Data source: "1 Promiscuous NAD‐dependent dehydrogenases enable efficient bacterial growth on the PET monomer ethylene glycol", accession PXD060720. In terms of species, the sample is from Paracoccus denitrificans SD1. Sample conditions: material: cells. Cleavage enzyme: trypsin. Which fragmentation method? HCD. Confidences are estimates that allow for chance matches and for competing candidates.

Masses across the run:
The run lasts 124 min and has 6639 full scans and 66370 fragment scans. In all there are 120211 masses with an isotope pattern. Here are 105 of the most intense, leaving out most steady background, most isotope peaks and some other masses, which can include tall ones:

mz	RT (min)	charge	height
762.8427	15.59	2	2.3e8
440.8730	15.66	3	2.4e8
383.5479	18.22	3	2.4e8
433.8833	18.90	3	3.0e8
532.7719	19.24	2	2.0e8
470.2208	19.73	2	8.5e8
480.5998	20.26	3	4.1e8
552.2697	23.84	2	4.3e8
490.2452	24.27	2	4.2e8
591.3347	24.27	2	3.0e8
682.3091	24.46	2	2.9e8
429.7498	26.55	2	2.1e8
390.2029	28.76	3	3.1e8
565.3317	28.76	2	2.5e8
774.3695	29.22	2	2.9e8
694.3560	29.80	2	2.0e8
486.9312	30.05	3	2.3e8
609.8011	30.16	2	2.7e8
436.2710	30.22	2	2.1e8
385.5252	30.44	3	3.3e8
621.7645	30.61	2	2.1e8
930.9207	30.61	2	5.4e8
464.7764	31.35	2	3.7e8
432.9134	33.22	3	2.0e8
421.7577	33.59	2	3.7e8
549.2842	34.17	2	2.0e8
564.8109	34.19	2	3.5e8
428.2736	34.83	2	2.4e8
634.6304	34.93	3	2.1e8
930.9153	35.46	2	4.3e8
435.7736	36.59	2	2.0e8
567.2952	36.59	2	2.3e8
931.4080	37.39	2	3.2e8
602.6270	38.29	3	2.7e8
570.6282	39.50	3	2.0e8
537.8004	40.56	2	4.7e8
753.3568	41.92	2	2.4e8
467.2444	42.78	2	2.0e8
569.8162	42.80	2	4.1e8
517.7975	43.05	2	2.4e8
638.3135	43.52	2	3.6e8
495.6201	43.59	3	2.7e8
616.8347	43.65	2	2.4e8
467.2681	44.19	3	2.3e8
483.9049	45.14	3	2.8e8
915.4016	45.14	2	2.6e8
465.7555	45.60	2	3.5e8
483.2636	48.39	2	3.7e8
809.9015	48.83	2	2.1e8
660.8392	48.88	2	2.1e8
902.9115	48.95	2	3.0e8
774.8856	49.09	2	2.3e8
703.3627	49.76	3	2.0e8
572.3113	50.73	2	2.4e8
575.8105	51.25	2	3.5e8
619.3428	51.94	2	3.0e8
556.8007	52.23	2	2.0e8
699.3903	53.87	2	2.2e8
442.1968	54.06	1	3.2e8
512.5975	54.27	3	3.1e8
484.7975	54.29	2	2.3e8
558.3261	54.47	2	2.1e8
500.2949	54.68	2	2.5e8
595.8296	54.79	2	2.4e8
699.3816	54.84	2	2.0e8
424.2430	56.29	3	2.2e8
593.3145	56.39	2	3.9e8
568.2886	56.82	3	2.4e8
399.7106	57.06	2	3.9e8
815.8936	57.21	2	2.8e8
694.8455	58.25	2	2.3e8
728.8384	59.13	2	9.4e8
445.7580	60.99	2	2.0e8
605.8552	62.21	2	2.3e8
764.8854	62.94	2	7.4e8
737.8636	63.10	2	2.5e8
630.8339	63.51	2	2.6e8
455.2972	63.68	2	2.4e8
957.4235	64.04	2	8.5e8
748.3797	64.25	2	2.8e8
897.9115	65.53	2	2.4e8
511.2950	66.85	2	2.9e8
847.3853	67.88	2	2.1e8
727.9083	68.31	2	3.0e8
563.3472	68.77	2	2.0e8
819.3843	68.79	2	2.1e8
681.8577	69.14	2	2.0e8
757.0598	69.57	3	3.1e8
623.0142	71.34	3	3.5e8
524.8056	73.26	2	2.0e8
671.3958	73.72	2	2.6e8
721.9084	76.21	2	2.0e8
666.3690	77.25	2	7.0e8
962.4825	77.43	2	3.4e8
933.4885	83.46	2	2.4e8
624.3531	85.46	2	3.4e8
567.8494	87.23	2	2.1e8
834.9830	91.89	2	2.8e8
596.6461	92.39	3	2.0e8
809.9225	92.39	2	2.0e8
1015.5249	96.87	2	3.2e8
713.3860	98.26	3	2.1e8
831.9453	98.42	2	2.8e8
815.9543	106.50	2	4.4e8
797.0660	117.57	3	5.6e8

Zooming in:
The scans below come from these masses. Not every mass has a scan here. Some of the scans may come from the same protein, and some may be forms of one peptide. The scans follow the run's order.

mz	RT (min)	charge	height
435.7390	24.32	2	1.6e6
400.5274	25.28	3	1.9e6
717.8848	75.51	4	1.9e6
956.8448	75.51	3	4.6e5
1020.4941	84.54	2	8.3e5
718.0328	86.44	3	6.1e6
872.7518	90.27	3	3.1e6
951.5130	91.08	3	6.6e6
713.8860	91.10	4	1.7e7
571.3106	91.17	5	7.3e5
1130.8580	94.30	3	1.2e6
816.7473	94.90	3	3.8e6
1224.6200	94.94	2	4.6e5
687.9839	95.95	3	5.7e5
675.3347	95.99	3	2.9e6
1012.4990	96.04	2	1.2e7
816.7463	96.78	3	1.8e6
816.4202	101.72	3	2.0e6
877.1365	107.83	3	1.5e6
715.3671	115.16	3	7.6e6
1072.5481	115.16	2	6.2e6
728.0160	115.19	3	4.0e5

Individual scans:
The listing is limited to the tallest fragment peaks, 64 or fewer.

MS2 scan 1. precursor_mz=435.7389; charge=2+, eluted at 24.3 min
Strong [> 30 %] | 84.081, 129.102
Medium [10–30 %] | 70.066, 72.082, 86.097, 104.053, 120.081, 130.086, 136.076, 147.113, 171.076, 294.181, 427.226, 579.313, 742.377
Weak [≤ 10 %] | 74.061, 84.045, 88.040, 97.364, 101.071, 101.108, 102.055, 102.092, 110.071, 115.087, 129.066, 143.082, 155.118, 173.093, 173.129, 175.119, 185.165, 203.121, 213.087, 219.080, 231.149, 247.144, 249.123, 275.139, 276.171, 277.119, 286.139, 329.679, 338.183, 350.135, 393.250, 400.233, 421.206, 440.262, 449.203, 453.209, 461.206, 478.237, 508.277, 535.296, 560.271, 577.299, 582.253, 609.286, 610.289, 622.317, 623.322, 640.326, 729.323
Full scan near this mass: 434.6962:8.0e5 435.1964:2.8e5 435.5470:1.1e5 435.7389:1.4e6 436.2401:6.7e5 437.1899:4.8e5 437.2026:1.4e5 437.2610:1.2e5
Fragment matches:
y1	147.113
y2	294.181
y3	393.250
y4	508.277
y5	579.313
y6	742.377
b5	577.299
y1-H2O	129.102
y1-NH3	130.086
y2-H2O	276.171
b2-NH3	275.139
b4-NH3	461.206
b5-NH3	560.271
a1	101.108
p-NH3++	427.226
int ADV	286.139
int YAD	350.135
int YADV	449.203
immonium V	72.082
immonium K-NH3	84.081
immonium D	88.040
immonium F	120.081
immonium Y	136.076
Suggested sequence: KYADVFK
ID confidence: very strong, 99%
Competing matches: none in contention
Protein: Aconitate hydratase (Pden_4301, A1BA21)

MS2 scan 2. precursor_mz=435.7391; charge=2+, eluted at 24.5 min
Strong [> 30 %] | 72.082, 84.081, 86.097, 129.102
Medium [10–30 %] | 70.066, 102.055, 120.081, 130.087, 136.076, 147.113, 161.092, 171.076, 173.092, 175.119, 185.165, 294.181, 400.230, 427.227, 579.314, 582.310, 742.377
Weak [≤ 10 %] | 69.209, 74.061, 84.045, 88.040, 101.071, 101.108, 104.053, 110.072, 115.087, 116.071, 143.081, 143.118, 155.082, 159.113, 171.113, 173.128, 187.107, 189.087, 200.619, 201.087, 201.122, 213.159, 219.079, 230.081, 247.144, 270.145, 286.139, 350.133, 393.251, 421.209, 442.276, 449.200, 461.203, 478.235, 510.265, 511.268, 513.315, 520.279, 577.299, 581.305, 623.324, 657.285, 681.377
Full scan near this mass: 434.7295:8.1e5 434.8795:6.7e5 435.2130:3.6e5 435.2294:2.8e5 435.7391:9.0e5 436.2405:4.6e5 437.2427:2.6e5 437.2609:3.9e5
The same precursor as scan 1 and at about the same time. Recurring here: scan 1's b5, y1, y2, y3, y5 and y6.
Fragment matches:
y1	147.113
y2	294.181
y3	393.251
y5	579.314
y6	742.377
b4	478.235
b5	577.299
y1-H2O	129.102
y1-NH3	130.087
b4-NH3	461.203
a1	101.108
p-NH3++	427.227
int ADV	286.139
int YAD	350.133
int YADV	449.200
immonium V	72.082
immonium K-NH3	84.081
immonium D	88.040
immonium F	120.081
immonium Y	136.076
Suggested sequence: KYADVFK
ID confidence: very strong, 99%
Competing matches: none in contention
Protein: Aconitate hydratase (Pden_4301, A1BA21)

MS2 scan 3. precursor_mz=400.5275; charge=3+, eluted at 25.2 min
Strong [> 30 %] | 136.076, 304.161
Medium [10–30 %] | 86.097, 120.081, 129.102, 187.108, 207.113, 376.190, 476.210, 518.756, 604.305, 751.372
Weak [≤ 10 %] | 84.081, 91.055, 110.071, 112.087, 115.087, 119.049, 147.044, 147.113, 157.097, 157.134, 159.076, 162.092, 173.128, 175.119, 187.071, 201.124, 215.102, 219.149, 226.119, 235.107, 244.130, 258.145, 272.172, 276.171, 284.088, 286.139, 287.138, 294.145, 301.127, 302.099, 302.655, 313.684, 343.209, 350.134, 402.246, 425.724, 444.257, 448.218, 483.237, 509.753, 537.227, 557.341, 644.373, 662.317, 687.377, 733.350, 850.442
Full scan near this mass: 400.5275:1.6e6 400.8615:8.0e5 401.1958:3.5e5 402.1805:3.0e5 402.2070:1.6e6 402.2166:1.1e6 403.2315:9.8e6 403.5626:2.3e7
Fragment matches:
y1	175.119
y2	304.161
y4	476.210
y5	604.305
y5++	302.655
y6	751.372
y6++	376.190
y7	850.442
y7++	425.724
y8++	483.237
y9++	518.756
b2	235.107
b3	350.134
y2-NH3	287.138
y5-NH3++	294.145
y9-H2O++	509.753
a2	207.113
int AD-CO	159.076
int AD	187.071
int DV-CO	187.108
int DV	215.102
int FK	276.171
int GDE-H2O	284.088
int ADV	286.139
int GDE	302.099
int FKGD	448.218
immonium K-NH3	84.081
immonium R-NH3	112.087
immonium F	120.081
immonium Y	136.076
Suggested sequence: YADVFKGDER
ID confidence: very strong, 99%
Competing matches: none in contention
Protein: Aconitate hydratase (Pden_4301, A1BA21)
Apparently also in the isolation window: GVSLTAPR/2 at m/z 400.73, with b2 157.097, b3 244.130, y2 272.172, y3 343.209, y4 444.257, y5 557.341, y6 644.373

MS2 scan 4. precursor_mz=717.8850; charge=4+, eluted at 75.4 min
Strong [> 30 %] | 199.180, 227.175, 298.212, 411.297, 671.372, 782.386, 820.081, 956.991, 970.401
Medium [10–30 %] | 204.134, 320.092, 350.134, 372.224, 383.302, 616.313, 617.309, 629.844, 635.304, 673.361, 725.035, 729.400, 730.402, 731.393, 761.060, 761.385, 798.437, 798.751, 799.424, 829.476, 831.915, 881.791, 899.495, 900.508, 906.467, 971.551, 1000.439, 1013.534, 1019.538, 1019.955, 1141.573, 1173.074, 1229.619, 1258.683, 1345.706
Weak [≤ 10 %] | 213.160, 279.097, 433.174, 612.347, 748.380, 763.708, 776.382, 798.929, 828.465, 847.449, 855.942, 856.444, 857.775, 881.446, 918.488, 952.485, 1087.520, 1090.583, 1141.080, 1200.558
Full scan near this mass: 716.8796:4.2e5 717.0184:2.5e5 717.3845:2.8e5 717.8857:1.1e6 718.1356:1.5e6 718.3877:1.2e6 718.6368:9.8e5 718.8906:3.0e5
Fragment matches:
y2	204.134
y4	372.224
y7	671.372
y11	1090.583
y13	1258.683
y13++	629.844
y14	1345.706
y14++	673.361
y16++	798.437
y17++	855.942
y18++	906.467
y19++	956.991
y20++	1013.534
y21+++	725.035
y23++	1173.074
y23+++	782.386
y24++	1229.619
y24+++	820.081
y25+++	857.775
y26+++	881.446
b2	227.175
b3	298.212
b4	411.297
b18++	918.488
b23+++	799.424
y23-CH4SO++	1141.080
a2	199.180
a4	383.302
int GDM[Oxidation]	320.092
int LGDM[Oxidation]	433.174
y17++ M+1	856.444
y23-CH4SO++ M+1	1141.573
Suggested sequence: ILAILGDM[Oxidation]ITTDHISPAGSFKPTTPAGK
ID confidence: very strong, 99%
Competing matches: none in contention
Protein: Aconitate hydratase (Pden_4301, A1BA21)

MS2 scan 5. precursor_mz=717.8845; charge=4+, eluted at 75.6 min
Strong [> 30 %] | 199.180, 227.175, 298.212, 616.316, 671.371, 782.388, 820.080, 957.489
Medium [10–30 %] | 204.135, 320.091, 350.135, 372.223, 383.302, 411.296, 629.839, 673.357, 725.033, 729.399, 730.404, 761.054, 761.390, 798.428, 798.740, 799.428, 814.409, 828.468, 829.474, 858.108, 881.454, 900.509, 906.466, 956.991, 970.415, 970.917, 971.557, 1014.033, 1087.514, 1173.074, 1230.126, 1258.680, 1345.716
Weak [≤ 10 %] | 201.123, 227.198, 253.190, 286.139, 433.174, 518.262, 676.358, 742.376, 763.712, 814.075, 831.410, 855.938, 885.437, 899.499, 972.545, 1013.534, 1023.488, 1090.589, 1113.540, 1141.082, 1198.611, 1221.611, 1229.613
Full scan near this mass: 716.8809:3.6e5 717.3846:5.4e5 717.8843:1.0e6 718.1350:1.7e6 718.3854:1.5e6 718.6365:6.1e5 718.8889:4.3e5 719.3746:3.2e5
The same precursor as scan 4 and at about the same time. Recurring here: scan 4's y19++, y20++, y21+++, y23++, y23+++, y24++, y24+++ and y26+++.
Fragment matches:
y2	204.135
y4	372.223
y7	671.371
y11	1090.589
y13	1258.680
y13++	629.839
y14	1345.716
y14++	673.357
y16++	798.428
y17++	855.938
y18++	906.466
y19++	956.991
y20++	1013.534
y21+++	725.033
y23++	1173.074
y23+++	782.388
y24++	1229.613
y24+++	820.080
y26+++	881.454
b2	227.175
b3	298.212
b4	411.296
b23+++	799.428
y23-CH4SO++	1141.082
a2	199.180
a4	383.302
int IS	201.123
int LGD	286.139
int GDM[Oxidation]	320.091
int LGDM[Oxidation]	433.174
y19++ M+1	957.489
y20++ M+1	1014.033
Suggested sequence: ILAILGDM[Oxidation]ITTDHISPAGSFKPTTPAGK
ID confidence: very strong, 99%
Competing matches: none in contention
Protein: Aconitate hydratase (Pden_4301, A1BA21)

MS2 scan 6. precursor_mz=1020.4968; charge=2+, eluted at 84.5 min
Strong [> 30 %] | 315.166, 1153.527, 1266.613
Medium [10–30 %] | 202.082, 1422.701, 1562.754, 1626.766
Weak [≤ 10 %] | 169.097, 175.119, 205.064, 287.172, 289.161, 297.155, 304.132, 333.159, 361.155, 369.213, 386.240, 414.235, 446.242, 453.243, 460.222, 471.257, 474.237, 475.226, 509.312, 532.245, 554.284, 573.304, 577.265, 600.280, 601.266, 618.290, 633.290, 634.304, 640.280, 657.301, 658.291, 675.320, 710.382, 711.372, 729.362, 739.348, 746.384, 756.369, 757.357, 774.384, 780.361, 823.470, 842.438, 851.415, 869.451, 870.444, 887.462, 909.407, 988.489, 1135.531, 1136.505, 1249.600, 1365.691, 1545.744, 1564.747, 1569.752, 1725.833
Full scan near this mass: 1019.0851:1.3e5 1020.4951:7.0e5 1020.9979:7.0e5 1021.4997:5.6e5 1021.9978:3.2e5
Fragment matches:
y1	175.119
y2	289.161
y4	475.226
y5	532.245
y6	633.290
y7	780.361
y8	909.407
y10	1153.527
y10++	577.265
y11	1266.613
y12	1365.691
y13	1422.701
y14	1569.752
y15	1626.766
y16	1725.833
b2	202.082
b3	315.166
b4	414.235
b5	471.257
b6	618.290
b7	675.320
b8	774.384
b9	887.462
y10-H2O	1135.531
y10-NH3	1136.505
y11-NH3	1249.600
y15-CH4SO	1562.754
b3-H2O	297.155
b5-H2O	453.243
b6-H2O	600.280
b6-NH3	601.266
b7-H2O	657.301
b7-NH3	658.291
b8-CH4SO	710.382
b8-H2O	756.369
b8-NH3	757.357
b9-CH4SO	823.470
b9-H2O	869.451
b9-NH3	870.444
a3	287.172
a4	386.240
a8	746.384
int GM[Oxidation]	205.064
int VGM[Oxidation]	304.132
int VGM[Oxidation]G	361.155
Suggested sequence: SNLVGM[Oxidation]GVIPFEFTGGENR
ID confidence: very strong, 99%
Competing matches: none in contention
Protein: Aconitate hydratase (Pden_4301, A1BA21)

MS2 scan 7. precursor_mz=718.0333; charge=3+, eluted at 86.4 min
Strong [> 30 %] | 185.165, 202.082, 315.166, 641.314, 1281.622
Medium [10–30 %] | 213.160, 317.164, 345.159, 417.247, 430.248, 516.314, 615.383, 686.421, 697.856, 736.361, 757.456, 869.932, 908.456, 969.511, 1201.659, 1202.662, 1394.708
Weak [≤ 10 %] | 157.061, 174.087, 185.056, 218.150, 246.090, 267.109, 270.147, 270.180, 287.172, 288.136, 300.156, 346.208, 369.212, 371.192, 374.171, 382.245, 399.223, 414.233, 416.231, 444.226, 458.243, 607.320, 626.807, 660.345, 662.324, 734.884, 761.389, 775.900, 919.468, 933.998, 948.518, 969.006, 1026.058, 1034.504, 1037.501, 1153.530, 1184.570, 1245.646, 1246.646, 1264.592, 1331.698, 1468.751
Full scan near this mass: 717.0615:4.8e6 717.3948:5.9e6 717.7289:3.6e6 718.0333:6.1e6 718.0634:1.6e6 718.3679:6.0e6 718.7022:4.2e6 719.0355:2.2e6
Relative to scan 6, the neutral mass is about 112.10 Da heavier. The peaks in common include scan 6's b2, b3 and b4.
Fragment matches:
y6	660.345
y7	761.389
y8	908.456
y9	1037.501
y10	1184.570
y11	1281.622
y11++	641.314
y12	1394.708
y12++	697.856
y14++	775.900
y16++	869.932
y17++	919.468
b2	202.082
b3	315.166
b4	414.233
y11-NH3	1264.592
b2-NH3	185.056
a2	174.087
a3	287.172
int GMG	246.090
int LVG	270.180
int VGM	288.136
int VGMG	345.159
int PFE	374.171
Suggested sequence: SNLVGMGVIPFEFTGGENRK
ID confidence: very strong, 99%
Competing matches: none in contention
Protein: Aconitate hydratase (Pden_4301, A1BA21)
Apparently also in the isolation window: VLADLAVHEPEAFAAVVAQAK/3 at m/z 717.06, with b2 213.160, y2 218.150, y3 346.208, b4 399.223, y4 417.247, y5 516.314, y6 615.383, y7 686.421, y8 757.456, b9 948.518, y12 1201.659, b12 1245.646

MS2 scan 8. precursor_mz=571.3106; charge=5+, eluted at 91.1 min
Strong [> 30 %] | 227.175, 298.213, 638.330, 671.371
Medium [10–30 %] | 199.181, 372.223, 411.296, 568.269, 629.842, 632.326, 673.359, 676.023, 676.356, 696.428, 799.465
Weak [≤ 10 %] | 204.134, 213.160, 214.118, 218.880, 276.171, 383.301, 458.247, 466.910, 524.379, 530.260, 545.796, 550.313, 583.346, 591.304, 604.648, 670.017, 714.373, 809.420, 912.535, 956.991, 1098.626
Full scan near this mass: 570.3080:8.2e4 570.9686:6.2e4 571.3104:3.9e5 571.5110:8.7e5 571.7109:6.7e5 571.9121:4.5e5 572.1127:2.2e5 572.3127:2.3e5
Relative to scan 5, this peptide measures about 15.99 Da lighter. Shared peaks include that scan's b3, b4, y2, y4, y7, y13++, y14++ and y19++.
Fragment matches:
y2	204.134
y4	372.223
y7	671.371
y8	799.465
y11++	545.796
y13++	629.842
y14++	673.359
y18+++	604.648
y19++	956.991
y19+++	638.330
y20+++	676.023
b2	227.175
b3	298.213
b4	411.296
b5	524.379
b7	696.428
a2	199.181
a4	383.301
int FK	276.171
y20+++ M+1	676.356
Suggested sequence: ILAILGDMITTDHISPAGSFKPTTPAGK
ID confidence: very strong, 99%
Competing matches: none in contention
Protein: Aconitate hydratase (Pden_4301, A1BA21)

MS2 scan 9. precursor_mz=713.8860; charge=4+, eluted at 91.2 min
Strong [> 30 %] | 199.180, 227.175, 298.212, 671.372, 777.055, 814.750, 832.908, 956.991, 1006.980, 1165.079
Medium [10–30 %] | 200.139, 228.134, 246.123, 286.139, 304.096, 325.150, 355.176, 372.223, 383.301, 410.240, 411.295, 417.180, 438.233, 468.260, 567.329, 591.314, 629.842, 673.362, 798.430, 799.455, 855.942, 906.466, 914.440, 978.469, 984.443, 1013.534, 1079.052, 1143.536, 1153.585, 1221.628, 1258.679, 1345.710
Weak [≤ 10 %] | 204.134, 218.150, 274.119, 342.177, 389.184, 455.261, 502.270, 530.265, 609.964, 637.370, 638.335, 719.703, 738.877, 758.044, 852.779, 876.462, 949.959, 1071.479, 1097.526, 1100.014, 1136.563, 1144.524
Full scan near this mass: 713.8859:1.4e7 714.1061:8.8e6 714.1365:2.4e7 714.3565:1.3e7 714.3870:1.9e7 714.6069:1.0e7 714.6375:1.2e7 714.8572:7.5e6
Same neutral mass as scan 8, in a different charge state and at about the same time. Recurring here: that scan's b4, y2, y4, y7, y13++, y14++, y19++ and y19+++.
Fragment matches:
y2	204.134
y4	372.223
y7	671.372
y13	1258.679
y13++	629.842
y14	1345.710
y14++	673.362
y16++	798.430
y17++	855.942
y18++	906.466
y19++	956.991
y19+++	638.335
y20++	1013.534
y21++	1079.052
y21+++	719.703
y22++	1136.563
y22+++	758.044
y23++	1165.079
y23+++	777.055
y24++	1221.628
y24+++	814.750
b2	227.175
b3	298.212
b4	411.295
y5-H2O	455.261
y5-H2O++	228.134
a2	199.180
a4	383.301
int LGD	286.139
int GDM	304.096
int LGDM	417.180
Suggested sequence: ILAILGDMITTDHISPAGSFKPTTPAGK
ID confidence: very strong, 99%
Competing matches: none in contention
Protein: Aconitate hydratase (Pden_4301, A1BA21)

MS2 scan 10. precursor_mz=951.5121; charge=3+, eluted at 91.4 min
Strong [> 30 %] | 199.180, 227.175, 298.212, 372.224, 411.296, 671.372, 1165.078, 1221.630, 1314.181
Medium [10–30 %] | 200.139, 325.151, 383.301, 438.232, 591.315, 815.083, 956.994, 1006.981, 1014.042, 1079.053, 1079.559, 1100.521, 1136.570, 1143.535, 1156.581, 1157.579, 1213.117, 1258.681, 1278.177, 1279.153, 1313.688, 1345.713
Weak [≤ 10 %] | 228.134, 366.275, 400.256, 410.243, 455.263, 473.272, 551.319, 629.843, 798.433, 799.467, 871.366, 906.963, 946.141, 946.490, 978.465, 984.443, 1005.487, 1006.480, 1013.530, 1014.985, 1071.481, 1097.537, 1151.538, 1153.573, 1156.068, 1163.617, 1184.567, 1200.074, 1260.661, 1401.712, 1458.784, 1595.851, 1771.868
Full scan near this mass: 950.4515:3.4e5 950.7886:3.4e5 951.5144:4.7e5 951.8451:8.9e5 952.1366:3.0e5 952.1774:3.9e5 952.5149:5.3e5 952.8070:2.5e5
The same neutral mass as scan 9, at another charge and at about the same time. Shared peaks include that scan's y14, y16++, y19++, y20++, y21++, y22++, y23++ and y24++.
Fragment matches:
y4	372.224
y5	473.272
y7	671.372
y8	799.467
y13	1258.681
y13++	629.843
y14	1345.713
y15	1458.784
y16	1595.851
y16++	798.433
y19++	956.994
y20++	1013.530
y21++	1079.053
y22++	1136.570
y23++	1165.078
y24++	1221.630
y26++	1313.688
b2	227.175
b3	298.212
b4	411.296
y5-H2O	455.263
y5-H2O++	228.134
y23-H2O++	1156.068
y24-NH3++	1213.117
a2	199.180
a4	383.301
y21++ M+1	1079.559
y26++ M+1	1314.181
Suggested sequence: ILAILGDMITTDHISPAGSFKPTTPAGK
ID confidence: very strong, 99%
Competing matches: none in contention
Protein: Aconitate hydratase (Pden_4301, A1BA21)

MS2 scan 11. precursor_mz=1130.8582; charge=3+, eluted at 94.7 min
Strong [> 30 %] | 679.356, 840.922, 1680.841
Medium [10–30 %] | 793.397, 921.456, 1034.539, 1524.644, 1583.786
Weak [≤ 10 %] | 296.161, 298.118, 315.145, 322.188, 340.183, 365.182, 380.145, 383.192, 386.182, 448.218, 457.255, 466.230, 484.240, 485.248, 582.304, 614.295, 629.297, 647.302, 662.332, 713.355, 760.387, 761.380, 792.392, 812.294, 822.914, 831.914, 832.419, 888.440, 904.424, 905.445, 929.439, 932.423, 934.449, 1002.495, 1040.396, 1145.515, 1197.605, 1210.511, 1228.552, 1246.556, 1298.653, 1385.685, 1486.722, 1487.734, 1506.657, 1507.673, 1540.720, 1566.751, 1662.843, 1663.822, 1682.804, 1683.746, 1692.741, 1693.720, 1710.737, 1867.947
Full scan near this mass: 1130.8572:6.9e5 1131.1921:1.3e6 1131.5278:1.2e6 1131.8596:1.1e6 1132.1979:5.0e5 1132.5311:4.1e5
Fragment matches:
y2	322.188
y4	582.304
y5	679.356
y5++	340.183
y6	793.397
y7	921.456
y8	1034.539
y9	1197.605
y10	1298.653
y11	1385.685
y12	1486.722
y13	1583.786
y13++	792.392
y14	1680.841
y14++	840.922
b2	315.145
b3	386.182
b4	485.248
b5	614.295
b6	713.355
b8	929.439
b10	1145.515
b11	1246.556
b13	1524.644
b14	1710.737
y5-NH3	662.332
y7-NH3	904.424
y13-NH3	1566.751
y14-H2O	1662.843
y14-NH3	1663.822
y14-H2O++	831.914
y14-NH3++	832.419
b2-NH3	298.118
b11-H2O	1228.552
b13-H2O	1506.657
b14-NH3	1693.720
a4	457.255
int PPT	296.161
int TYD	380.145
int PPTS	383.192
int PPTST	484.240
int PPTSTY	647.302
y12 M+1	1487.734
b13-H2O M+1	1507.673
Suggested sequence: WQAVEVTDSETYDWPPTSTYIQNPPYFR
ID confidence: very strong, 99%
Competing matches: none in contention
Protein: Aconitate hydratase (Pden_4301, A1BA21)

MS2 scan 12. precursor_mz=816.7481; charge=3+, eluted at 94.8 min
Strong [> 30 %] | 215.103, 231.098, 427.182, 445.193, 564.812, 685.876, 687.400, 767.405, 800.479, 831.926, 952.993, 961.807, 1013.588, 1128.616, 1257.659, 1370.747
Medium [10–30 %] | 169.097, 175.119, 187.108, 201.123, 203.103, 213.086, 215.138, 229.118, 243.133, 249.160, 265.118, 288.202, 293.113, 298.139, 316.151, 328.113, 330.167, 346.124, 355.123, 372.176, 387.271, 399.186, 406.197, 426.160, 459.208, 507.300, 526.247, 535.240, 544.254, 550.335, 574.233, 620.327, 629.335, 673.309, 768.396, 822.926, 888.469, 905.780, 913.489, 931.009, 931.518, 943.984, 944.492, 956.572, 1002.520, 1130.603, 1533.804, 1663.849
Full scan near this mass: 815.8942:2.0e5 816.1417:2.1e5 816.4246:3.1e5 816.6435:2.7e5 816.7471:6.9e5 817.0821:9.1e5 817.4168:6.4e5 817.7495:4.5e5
Fragment matches:
y1	175.119
y2	288.202
y3	387.271
y4	550.335
y5	687.400
y6	800.479
y8	956.572
y9	1013.588
y9++	507.300
y10	1128.616
y10++	564.812
y11	1257.659
y11++	629.335
y12	1370.747
y12++	685.876
y13	1533.804
y13++	767.405
y14++	831.926
y15++	888.469
y16++	952.993
y17++	1002.520
b2	215.103
b3	316.151
b4	445.193
b6	673.309
y11-H2O++	620.327
y14-H2O++	822.926
y16-H2O++	943.984
b3-H2O	298.139
b4-H2O	427.182
b5-H2O	526.247
a2	187.108
int EV-CO	201.123
int TE-CO	203.103
int TE-H2O	213.086
int EI-CO	215.138
int EV	229.118
int TE	231.098
int EI	243.133
int EY-CO	265.118
int EY	293.113
int DTE-H2O	328.113
int TEV	330.167
int DTE	346.124
int EIE	372.176
int IEY	406.197
int TEVE	459.208
int EIEY	535.240
y16-H2O++ M+1	944.492
Suggested sequence: VDTEVEIEYLEN[Deamidated]GGVLHYVLR
ID confidence: very strong, 99%
Competing matches: none in contention
Protein: Aconitate hydratase (Pden_4301, A1BA21)

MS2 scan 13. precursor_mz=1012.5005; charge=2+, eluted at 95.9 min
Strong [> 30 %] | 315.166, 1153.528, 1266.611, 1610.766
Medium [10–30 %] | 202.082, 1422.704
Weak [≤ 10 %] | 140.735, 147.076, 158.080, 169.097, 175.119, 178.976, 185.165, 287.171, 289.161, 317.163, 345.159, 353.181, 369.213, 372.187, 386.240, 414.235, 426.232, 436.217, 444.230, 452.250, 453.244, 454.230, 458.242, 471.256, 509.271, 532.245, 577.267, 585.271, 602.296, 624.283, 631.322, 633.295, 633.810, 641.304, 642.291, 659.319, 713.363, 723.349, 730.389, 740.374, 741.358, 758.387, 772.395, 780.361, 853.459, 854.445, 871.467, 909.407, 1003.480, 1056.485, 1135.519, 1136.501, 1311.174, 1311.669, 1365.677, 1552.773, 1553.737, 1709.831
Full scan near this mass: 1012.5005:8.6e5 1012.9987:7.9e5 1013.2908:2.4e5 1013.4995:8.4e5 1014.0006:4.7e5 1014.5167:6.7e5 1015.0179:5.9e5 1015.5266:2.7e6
Against scan 6, the neutral mass is about 15.99 Da lighter. The peaks in common include that scan's y6, y7, y8, y10, y10++, y11, y12 and y13. Shifted by that mass: scan 6's b6 to 602.296, b7 to 659.319, b8 to 758.387, b9 to 871.467, y14 to 1553.737.
Fragment matches:
y1	175.119
y2	289.161
y5	532.245
y6	633.295
y7	780.361
y8	909.407
y10	1153.528
y10++	577.267
y11	1266.611
y11++	633.810
y12	1365.677
y13	1422.704
y14	1553.737
y15	1610.766
y16	1709.831
b2	202.082
b3	315.166
b4	414.235
b5	471.256
b6	602.296
b7	659.319
b8	758.387
b9	871.467
y10-H2O	1135.519
y10-NH3	1136.501
b5-H2O	453.244
b5-NH3	454.230
b6-NH3	585.271
b7-H2O	641.304
b7-NH3	642.291
b8-H2O	740.374
b8-NH3	741.358
b9-H2O	853.459
b9-NH3	854.445
a3	287.171
a4	386.240
a7	631.322
a8	730.389
int VGMG	345.159
Suggested sequence: SNLVGMGVIPFEFTGGENR
ID confidence: very strong, 99%
Competing matches: none in contention
Protein: Aconitate hydratase (Pden_4301, A1BA21)

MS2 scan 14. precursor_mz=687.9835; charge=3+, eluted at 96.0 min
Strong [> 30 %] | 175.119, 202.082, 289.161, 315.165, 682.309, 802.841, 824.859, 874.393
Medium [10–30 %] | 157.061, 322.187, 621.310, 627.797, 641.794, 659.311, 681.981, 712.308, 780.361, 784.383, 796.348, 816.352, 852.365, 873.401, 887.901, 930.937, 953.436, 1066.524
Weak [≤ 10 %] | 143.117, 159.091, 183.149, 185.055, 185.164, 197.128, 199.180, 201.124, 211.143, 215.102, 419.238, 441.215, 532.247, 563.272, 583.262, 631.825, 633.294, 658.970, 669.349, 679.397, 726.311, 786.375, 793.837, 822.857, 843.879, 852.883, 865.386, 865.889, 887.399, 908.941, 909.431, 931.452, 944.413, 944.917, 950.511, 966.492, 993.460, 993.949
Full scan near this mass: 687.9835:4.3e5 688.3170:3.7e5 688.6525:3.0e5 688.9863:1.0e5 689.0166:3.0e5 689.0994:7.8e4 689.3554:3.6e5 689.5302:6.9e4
Against scan 13, this peptide measures about 37.94 Da heavier. Recurring here: scan 13's b2, b3, y1, y2, y5, y6 and y7.
Fragment matches:
y1	175.119
y2	289.161
y5	532.247
y6	633.294
y7	780.361
y14++	796.348
y15++	824.859
y16++	874.393
y16+++	583.262
y17++	930.937
y18+++	658.970
b2	202.082
b3	315.165
y15-NH3++	816.352
y16-H2O++	865.386
b2-NH3	185.055
b10-H2O	950.511
p-H2O+++	681.981
p-NH3+++	682.309
int IP-CO	183.149
int IP	211.143
y18+++ M+1	659.311
y16-H2O++ M+1	865.889
Suggested sequence: SNLVGMGVIPFEFTGGENR with a calcium ion in place of two protons (+37.947 Da); the site is not settled
ID confidence: strong, 90%
Competing matches: none in contention
Protein: Aconitate hydratase (Pden_4301, A1BA21)

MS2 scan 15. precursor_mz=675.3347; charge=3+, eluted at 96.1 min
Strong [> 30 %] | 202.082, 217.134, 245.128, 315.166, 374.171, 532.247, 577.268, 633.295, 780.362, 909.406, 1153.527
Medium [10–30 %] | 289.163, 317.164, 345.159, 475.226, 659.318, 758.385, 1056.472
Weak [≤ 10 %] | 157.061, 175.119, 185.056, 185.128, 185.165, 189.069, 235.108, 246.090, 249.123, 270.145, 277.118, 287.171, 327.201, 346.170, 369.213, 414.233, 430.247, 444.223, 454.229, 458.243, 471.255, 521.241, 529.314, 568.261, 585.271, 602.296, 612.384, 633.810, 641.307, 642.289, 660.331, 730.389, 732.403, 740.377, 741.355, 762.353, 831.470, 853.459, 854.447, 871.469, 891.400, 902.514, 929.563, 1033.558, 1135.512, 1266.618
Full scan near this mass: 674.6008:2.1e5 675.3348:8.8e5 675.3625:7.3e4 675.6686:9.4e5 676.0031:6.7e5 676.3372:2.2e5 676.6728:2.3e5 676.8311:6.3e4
The same neutral mass as scan 13, in a different charge state and at about the same time. Recurring here: that scan's y5, y6, y7, y8, y10, y10++, y11 and y11++.
Fragment matches:
y1	175.119
y2	289.163
y4	475.226
y5	532.247
y6	633.295
y7	780.362
y8	909.406
y9	1056.472
y10	1153.527
y10++	577.268
y11	1266.618
y11++	633.810
b2	202.082
b3	315.166
b4	414.233
b5	471.255
b6	602.296
b7	659.318
b8	758.385
b9	871.469
y7-H2O	762.353
y8-H2O	891.400
y10-H2O	1135.512
y10-H2O++	568.261
b2-NH3	185.056
b5-NH3	454.229
b6-NH3	585.271
b7-H2O	641.307
b7-NH3	642.289
b8-H2O	740.377
b8-NH3	741.355
b9-H2O	853.459
b9-NH3	854.447
a3	287.171
a8	730.389
int GM	189.069
int PF-CO	217.134
int PF	245.128
int GMG	246.090
int FT	249.123
int FE	277.118
int NLV	327.201
int VGMG	345.159
int PFE	374.171
int PFEF	521.241
Suggested sequence: SNLVGMGVIPFEFTGGENR
ID confidence: very strong, 99%
Competing matches: none in contention
Protein: Aconitate hydratase (Pden_4301, A1BA21)

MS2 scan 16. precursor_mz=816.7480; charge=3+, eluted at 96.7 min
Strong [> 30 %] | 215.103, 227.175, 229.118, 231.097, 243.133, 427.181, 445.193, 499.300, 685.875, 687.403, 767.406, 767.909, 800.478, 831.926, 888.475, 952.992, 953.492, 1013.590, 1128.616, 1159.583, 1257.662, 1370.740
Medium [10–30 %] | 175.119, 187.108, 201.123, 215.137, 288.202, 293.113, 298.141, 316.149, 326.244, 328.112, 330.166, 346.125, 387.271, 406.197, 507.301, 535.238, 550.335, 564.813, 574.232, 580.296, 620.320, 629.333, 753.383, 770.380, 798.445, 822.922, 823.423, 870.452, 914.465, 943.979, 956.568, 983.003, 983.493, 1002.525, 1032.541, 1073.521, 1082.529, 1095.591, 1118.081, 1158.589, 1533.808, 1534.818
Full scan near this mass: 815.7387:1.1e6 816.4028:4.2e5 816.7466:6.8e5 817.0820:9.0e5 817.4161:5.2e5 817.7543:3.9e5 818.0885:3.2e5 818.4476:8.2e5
Same precursor as scan 12, but 2 min later. Shared peaks include that scan's y12, y12++, y13, y13++, y14++, y15++, y16++ and y17++.
Fragment matches:
y1	175.119
y2	288.202
y3	387.271
y4	550.335
y6	800.478
y8	956.568
y9	1013.590
y9++	507.301
y10	1128.616
y10++	564.813
y11	1257.662
y11++	629.333
y12	1370.740
y12++	685.875
y13	1533.808
y13++	767.406
y14++	831.926
y15++	888.475
y16++	952.992
y17++	1002.525
b2	215.103
b3	316.149
b4	445.193
y14-H2O++	822.922
y16-H2O++	943.979
b3-H2O	298.141
b4-H2O	427.181
a2	187.108
int EV-CO	201.123
int EI-CO	215.137
int EV	229.118
int TE	231.097
int EI	243.133
int EY	293.113
int DTE-H2O	328.112
int TEV	330.166
int DTE	346.125
int IEY	406.197
int EIEY	535.238
y13++ M+1	767.909
y14-H2O++ M+1	823.423
y16++ M+1	953.492
y13 M+1	1534.818
Suggested sequence: VDTEVEIEYLEN[Deamidated]GGVLHYVLR
ID confidence: very strong, 99%
Competing matches: none in contention
Protein: Aconitate hydratase (Pden_4301, A1BA21)

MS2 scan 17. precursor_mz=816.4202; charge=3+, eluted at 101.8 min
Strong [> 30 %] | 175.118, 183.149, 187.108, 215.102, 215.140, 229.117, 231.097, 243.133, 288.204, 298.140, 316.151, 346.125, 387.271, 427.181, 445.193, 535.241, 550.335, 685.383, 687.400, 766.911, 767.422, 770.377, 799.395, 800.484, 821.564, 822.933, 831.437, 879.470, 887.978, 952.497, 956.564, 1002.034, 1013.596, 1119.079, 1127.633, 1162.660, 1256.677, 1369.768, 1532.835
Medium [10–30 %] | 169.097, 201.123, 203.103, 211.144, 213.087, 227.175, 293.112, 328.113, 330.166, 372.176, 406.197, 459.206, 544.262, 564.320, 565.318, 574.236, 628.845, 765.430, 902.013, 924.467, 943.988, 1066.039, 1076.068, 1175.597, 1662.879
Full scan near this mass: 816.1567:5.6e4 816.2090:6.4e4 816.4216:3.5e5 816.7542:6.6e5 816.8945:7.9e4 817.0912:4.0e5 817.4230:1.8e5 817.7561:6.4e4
Against scan 16, the neutral mass is about 0.98 Da lighter. Recurring here: that scan's b4, y1, y2, y3, y4, y6, y8 and y9. Moved by the same mass, divided by the ion's charge: scan 16's y10 to 1127.633, y10++ to 564.320, y11 to 1256.677, y11++ to 628.845, y12 to 1369.768.
Fragment matches:
y1	175.118
y2	288.204
y3	387.271
y4	550.335
y5	687.400
y6	800.484
y8	956.564
y9	1013.596
y10	1127.633
y10++	564.320
y11	1256.677
y11++	628.845
y12	1369.768
y12++	685.383
y13	1532.835
y13++	766.911
y14++	831.437
y15++	887.978
y16++	952.497
y17++	1002.034
b2	215.102
b3	316.151
b4	445.193
b5	544.262
y14-NH3++	822.933
y15-NH3++	879.470
y16-NH3++	943.988
b3-H2O	298.140
b4-H2O	427.181
a2	187.108
int EV-CO	201.123
int TE-CO	203.103
int TE-H2O	213.087
int EI-CO	215.140
int EV	229.117
int TE	231.097
int EI	243.133
int EY	293.112
int DTE-H2O	328.113
int TEV	330.166
int DTE	346.125
int EIE	372.176
int IEY	406.197
int TEVE	459.206
int EIEY	535.241
Suggested sequence: VDTEVEIEYLENGGVLHYVLR
ID confidence: very strong, 99%
Competing matches: none in contention
Protein: Aconitate hydratase (Pden_4301, A1BA21)

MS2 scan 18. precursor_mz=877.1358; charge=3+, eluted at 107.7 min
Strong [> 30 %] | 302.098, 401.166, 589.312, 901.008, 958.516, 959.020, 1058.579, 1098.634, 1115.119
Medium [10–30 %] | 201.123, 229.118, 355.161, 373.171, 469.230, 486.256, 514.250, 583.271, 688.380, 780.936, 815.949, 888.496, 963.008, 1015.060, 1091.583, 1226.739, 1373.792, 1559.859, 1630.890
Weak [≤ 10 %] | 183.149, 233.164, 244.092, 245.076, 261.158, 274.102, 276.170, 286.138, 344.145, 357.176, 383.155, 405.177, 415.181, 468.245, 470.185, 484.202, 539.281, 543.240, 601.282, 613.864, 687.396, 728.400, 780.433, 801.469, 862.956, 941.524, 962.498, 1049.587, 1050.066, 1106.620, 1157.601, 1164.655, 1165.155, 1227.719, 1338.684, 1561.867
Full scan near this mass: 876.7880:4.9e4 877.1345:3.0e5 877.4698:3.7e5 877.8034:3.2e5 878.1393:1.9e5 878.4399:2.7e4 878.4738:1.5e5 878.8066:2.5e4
Fragment matches:
y5	589.312
y6	688.380
y7	801.469
y8	888.496
y10	1098.634
y11	1226.739
y11++	613.864
y12	1373.792
y12++	687.396
y14	1559.859
y14++	780.433
y15	1630.890
y15++	815.949
y17++	901.008
y18++	958.516
y19++	1015.060
y20++	1058.579
y21++	1115.119
y22++	1164.655
b3	302.098
b4	401.166
b5	514.250
b6	601.282
y20-NH3++	1050.066
b4-H2O	383.155
b6-H2O	583.271
b19-H2O++	962.498
a3	274.102
a4	373.171
a5	486.256
int IS	201.123
int EV	229.118
int DE	245.076
int FK	276.170
int IDG	286.138
int DEV	344.145
int DGLA	357.176
int AGEF	405.177
y18++ M+1	959.020
y22++ M+1	1165.155
Suggested sequence: GDEVISIDGLAGEFKPLSLVPCTIR
ID confidence: strong, 90%
Competing matches: none in contention
Protein: Aconitate hydratase (Pden_4301, A1BA21)

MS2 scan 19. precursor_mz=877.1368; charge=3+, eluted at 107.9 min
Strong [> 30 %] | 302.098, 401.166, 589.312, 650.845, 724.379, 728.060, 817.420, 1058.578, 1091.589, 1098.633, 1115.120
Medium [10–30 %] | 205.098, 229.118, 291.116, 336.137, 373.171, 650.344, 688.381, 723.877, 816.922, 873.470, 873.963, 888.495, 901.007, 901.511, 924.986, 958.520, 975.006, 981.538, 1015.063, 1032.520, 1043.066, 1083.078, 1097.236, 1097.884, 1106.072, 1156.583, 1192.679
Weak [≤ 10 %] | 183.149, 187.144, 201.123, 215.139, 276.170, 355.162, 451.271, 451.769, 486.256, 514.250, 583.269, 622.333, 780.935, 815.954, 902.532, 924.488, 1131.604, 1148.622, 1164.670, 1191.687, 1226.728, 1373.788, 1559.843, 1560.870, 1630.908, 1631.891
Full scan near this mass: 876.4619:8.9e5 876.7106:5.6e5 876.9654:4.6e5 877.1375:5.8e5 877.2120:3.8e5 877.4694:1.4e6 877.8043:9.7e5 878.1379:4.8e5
Same precursor as scan 18 and at about the same time. Recurring here: that scan's y12, y15, y15++, y17++, y18++, y19++, y20++ and y21++.
Fragment matches:
y5	589.312
y6	688.381
y8	888.495
y10	1098.633
y11	1226.728
y12	1373.788
y15	1630.908
y15++	815.954
y17++	901.007
y18++	958.520
y19++	1015.063
y20++	1058.578
y21++	1115.120
b3	302.098
b4	401.166
b5	514.250
b6-H2O	583.269
a4	373.171
a5	486.256
y17++ M+1	901.511
Suggested sequence: GDEVISIDGLAGEFKPLSLVPCTIR
ID confidence: strong, 90%
Competing matches: none in contention
Protein: Aconitate hydratase (Pden_4301, A1BA21)

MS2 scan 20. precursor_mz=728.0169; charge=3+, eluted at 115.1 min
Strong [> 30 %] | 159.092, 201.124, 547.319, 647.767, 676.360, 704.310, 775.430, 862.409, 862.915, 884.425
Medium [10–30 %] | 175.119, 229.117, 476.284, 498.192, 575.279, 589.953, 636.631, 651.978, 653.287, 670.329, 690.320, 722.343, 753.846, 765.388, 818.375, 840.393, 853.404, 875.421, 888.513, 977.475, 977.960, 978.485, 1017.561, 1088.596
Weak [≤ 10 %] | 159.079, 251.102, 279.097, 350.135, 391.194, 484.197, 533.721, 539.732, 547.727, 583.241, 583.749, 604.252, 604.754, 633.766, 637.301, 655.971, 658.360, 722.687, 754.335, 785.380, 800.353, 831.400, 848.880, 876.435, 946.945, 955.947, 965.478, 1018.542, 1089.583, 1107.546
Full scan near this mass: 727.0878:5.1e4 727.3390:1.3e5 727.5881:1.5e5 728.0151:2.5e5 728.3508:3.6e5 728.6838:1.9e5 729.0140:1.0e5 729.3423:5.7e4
Fragment matches:
y1	175.119
y4	476.284
y5	547.319
y6	676.360
y7	775.430
y8	888.513
y9	1017.561
y10	1088.596
y14++	785.380
y16++	884.425
y16+++	589.953
y17++	977.475
y17+++	651.978
b2	229.117
y6-H2O	658.360
y16-H2O++	875.421
a2	201.124
p-NH3+++	722.343
immonium W	159.092
Suggested sequence: DIWPTSQEVAELVEATVTR, carrying a calcium ion in place of two protons (+37.947 Da) at an undetermined site
ID confidence: strong, 90%
Competing matches: none in contention
Protein: Aconitate hydratase (Pden_4301, A1BA21)

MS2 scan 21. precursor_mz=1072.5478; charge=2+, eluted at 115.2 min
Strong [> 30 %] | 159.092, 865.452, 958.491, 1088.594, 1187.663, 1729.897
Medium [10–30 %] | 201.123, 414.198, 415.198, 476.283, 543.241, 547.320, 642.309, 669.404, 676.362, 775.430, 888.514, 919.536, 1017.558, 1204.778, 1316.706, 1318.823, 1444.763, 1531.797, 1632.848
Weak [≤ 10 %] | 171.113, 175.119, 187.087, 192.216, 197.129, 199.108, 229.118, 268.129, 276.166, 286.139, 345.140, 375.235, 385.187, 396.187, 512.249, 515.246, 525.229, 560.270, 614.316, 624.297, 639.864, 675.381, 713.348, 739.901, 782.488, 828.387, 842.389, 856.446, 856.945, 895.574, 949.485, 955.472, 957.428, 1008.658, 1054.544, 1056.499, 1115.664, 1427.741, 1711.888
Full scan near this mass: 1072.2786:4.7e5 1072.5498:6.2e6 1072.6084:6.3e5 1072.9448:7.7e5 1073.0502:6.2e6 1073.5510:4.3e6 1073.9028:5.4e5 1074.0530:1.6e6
Compared with scan 20, the neutral mass is about 37.95 Da lighter. Shared peaks include scan 20's y1, y4, y5, y6, y7, y8, y9 and y10. Shifted by that mass, divided by the ion's charge: that scan's y16++ to 865.452, y17++ to 958.491.
Fragment matches:
y1	175.119
y2	276.166
y3	375.235
y4	476.283
y5	547.320
y6	676.362
y7	775.430
y8	888.514
y9	1017.558
y10	1088.594
y11	1187.663
y12	1316.706
y13	1444.763
y14	1531.797
y15	1632.848
y16	1729.897
y16++	865.452
y17++	958.491
b2	229.118
b3	415.198
b4	512.249
b7	828.387
b8	957.428
b9	1056.499
y13-NH3	1427.741
y16-H2O	1711.888
y16-H2O++	856.446
y16-NH3++	856.945
y17-H2O++	949.485
a2	201.123
int VA	171.113
int PT	199.108
int PTS-H2O	268.129
int PTS	286.139
int SQE	345.140
int WPT	385.187
int PTSQ	414.198
int PTSQE	543.241
int PTSQEV	642.309
immonium W	159.092
Suggested sequence: DIWPTSQEVAELVEATVTR
ID confidence: very strong, 99%
Competing matches: none in contention
Protein: Aconitate hydratase (Pden_4301, A1BA21)

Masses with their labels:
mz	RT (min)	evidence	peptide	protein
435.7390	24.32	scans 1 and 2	KYADVFK	Aconitate hydratase (A1BA21)
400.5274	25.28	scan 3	YADVFKGDER	Aconitate hydratase (A1BA21)
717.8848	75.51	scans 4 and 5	ILAILGDM[Oxidation]ITTDHISPAGSFKPTTPAGK	Aconitate hydratase (A1BA21)
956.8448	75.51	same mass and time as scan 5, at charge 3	ILAILGDM[Oxidation]ITTDHISPAGSFKPTTPAGK	Aconitate hydratase (A1BA21)
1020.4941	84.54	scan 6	SNLVGM[Oxidation]GVIPFEFTGGENR	Aconitate hydratase (A1BA21)
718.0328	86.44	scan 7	SNLVGMGVIPFEFTGGENRK	Aconitate hydratase (A1BA21)
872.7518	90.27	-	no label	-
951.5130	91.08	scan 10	ILAILGDMITTDHISPAGSFKPTTPAGK	Aconitate hydratase (A1BA21)
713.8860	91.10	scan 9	ILAILGDMITTDHISPAGSFKPTTPAGK	Aconitate hydratase (A1BA21)
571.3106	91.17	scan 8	ILAILGDMITTDHISPAGSFKPTTPAGK	Aconitate hydratase (A1BA21)
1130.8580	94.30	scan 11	WQAVEVTDSETYDWPPTSTYIQNPPYFR	Aconitate hydratase (A1BA21)
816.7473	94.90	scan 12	VDTEVEIEYLEN[Deamidated]GGVLHYVLR	Aconitate hydratase (A1BA21)
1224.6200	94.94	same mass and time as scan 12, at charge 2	VDTEVEIEYLEN[Deamidated]GGVLHYVLR	Aconitate hydratase (A1BA21)
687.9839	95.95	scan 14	SNLVGMGVIPFEFTGGENR plus a calcium ion in place of two protons (+37.947 Da), site not determined	Aconitate hydratase (A1BA21)
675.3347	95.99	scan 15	SNLVGMGVIPFEFTGGENR	Aconitate hydratase (A1BA21)
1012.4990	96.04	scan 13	SNLVGMGVIPFEFTGGENR	Aconitate hydratase (A1BA21)
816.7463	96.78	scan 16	VDTEVEIEYLEN[Deamidated]GGVLHYVLR	Aconitate hydratase (A1BA21)
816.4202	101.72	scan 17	VDTEVEIEYLENGGVLHYVLR	Aconitate hydratase (A1BA21)
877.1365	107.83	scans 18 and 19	GDEVISIDGLAGEFKPLSLVPCTIR	Aconitate hydratase (A1BA21)
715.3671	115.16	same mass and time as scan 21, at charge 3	DIWPTSQEVAELVEATVTR	Aconitate hydratase (A1BA21)
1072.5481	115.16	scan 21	DIWPTSQEVAELVEATVTR	Aconitate hydratase (A1BA21)
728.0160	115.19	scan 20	DIWPTSQEVAELVEATVTR plus a calcium ion in place of two protons (+37.947 Da), site not determined	Aconitate hydratase (A1BA21)

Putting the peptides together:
- Scans 1, 2, 3, 4, 5, 6, 7, 8, 9, 10, 11, 12, 13, 14, 15, 16, 17, 18, 19, 20 and 21: 9 peptides of Aconitate hydratase (Pden_4301, A1BA21). These scans cover residues 612-630, 636-674, 691-718, 830-849, 855-879 and 894-914 of its 919 residues.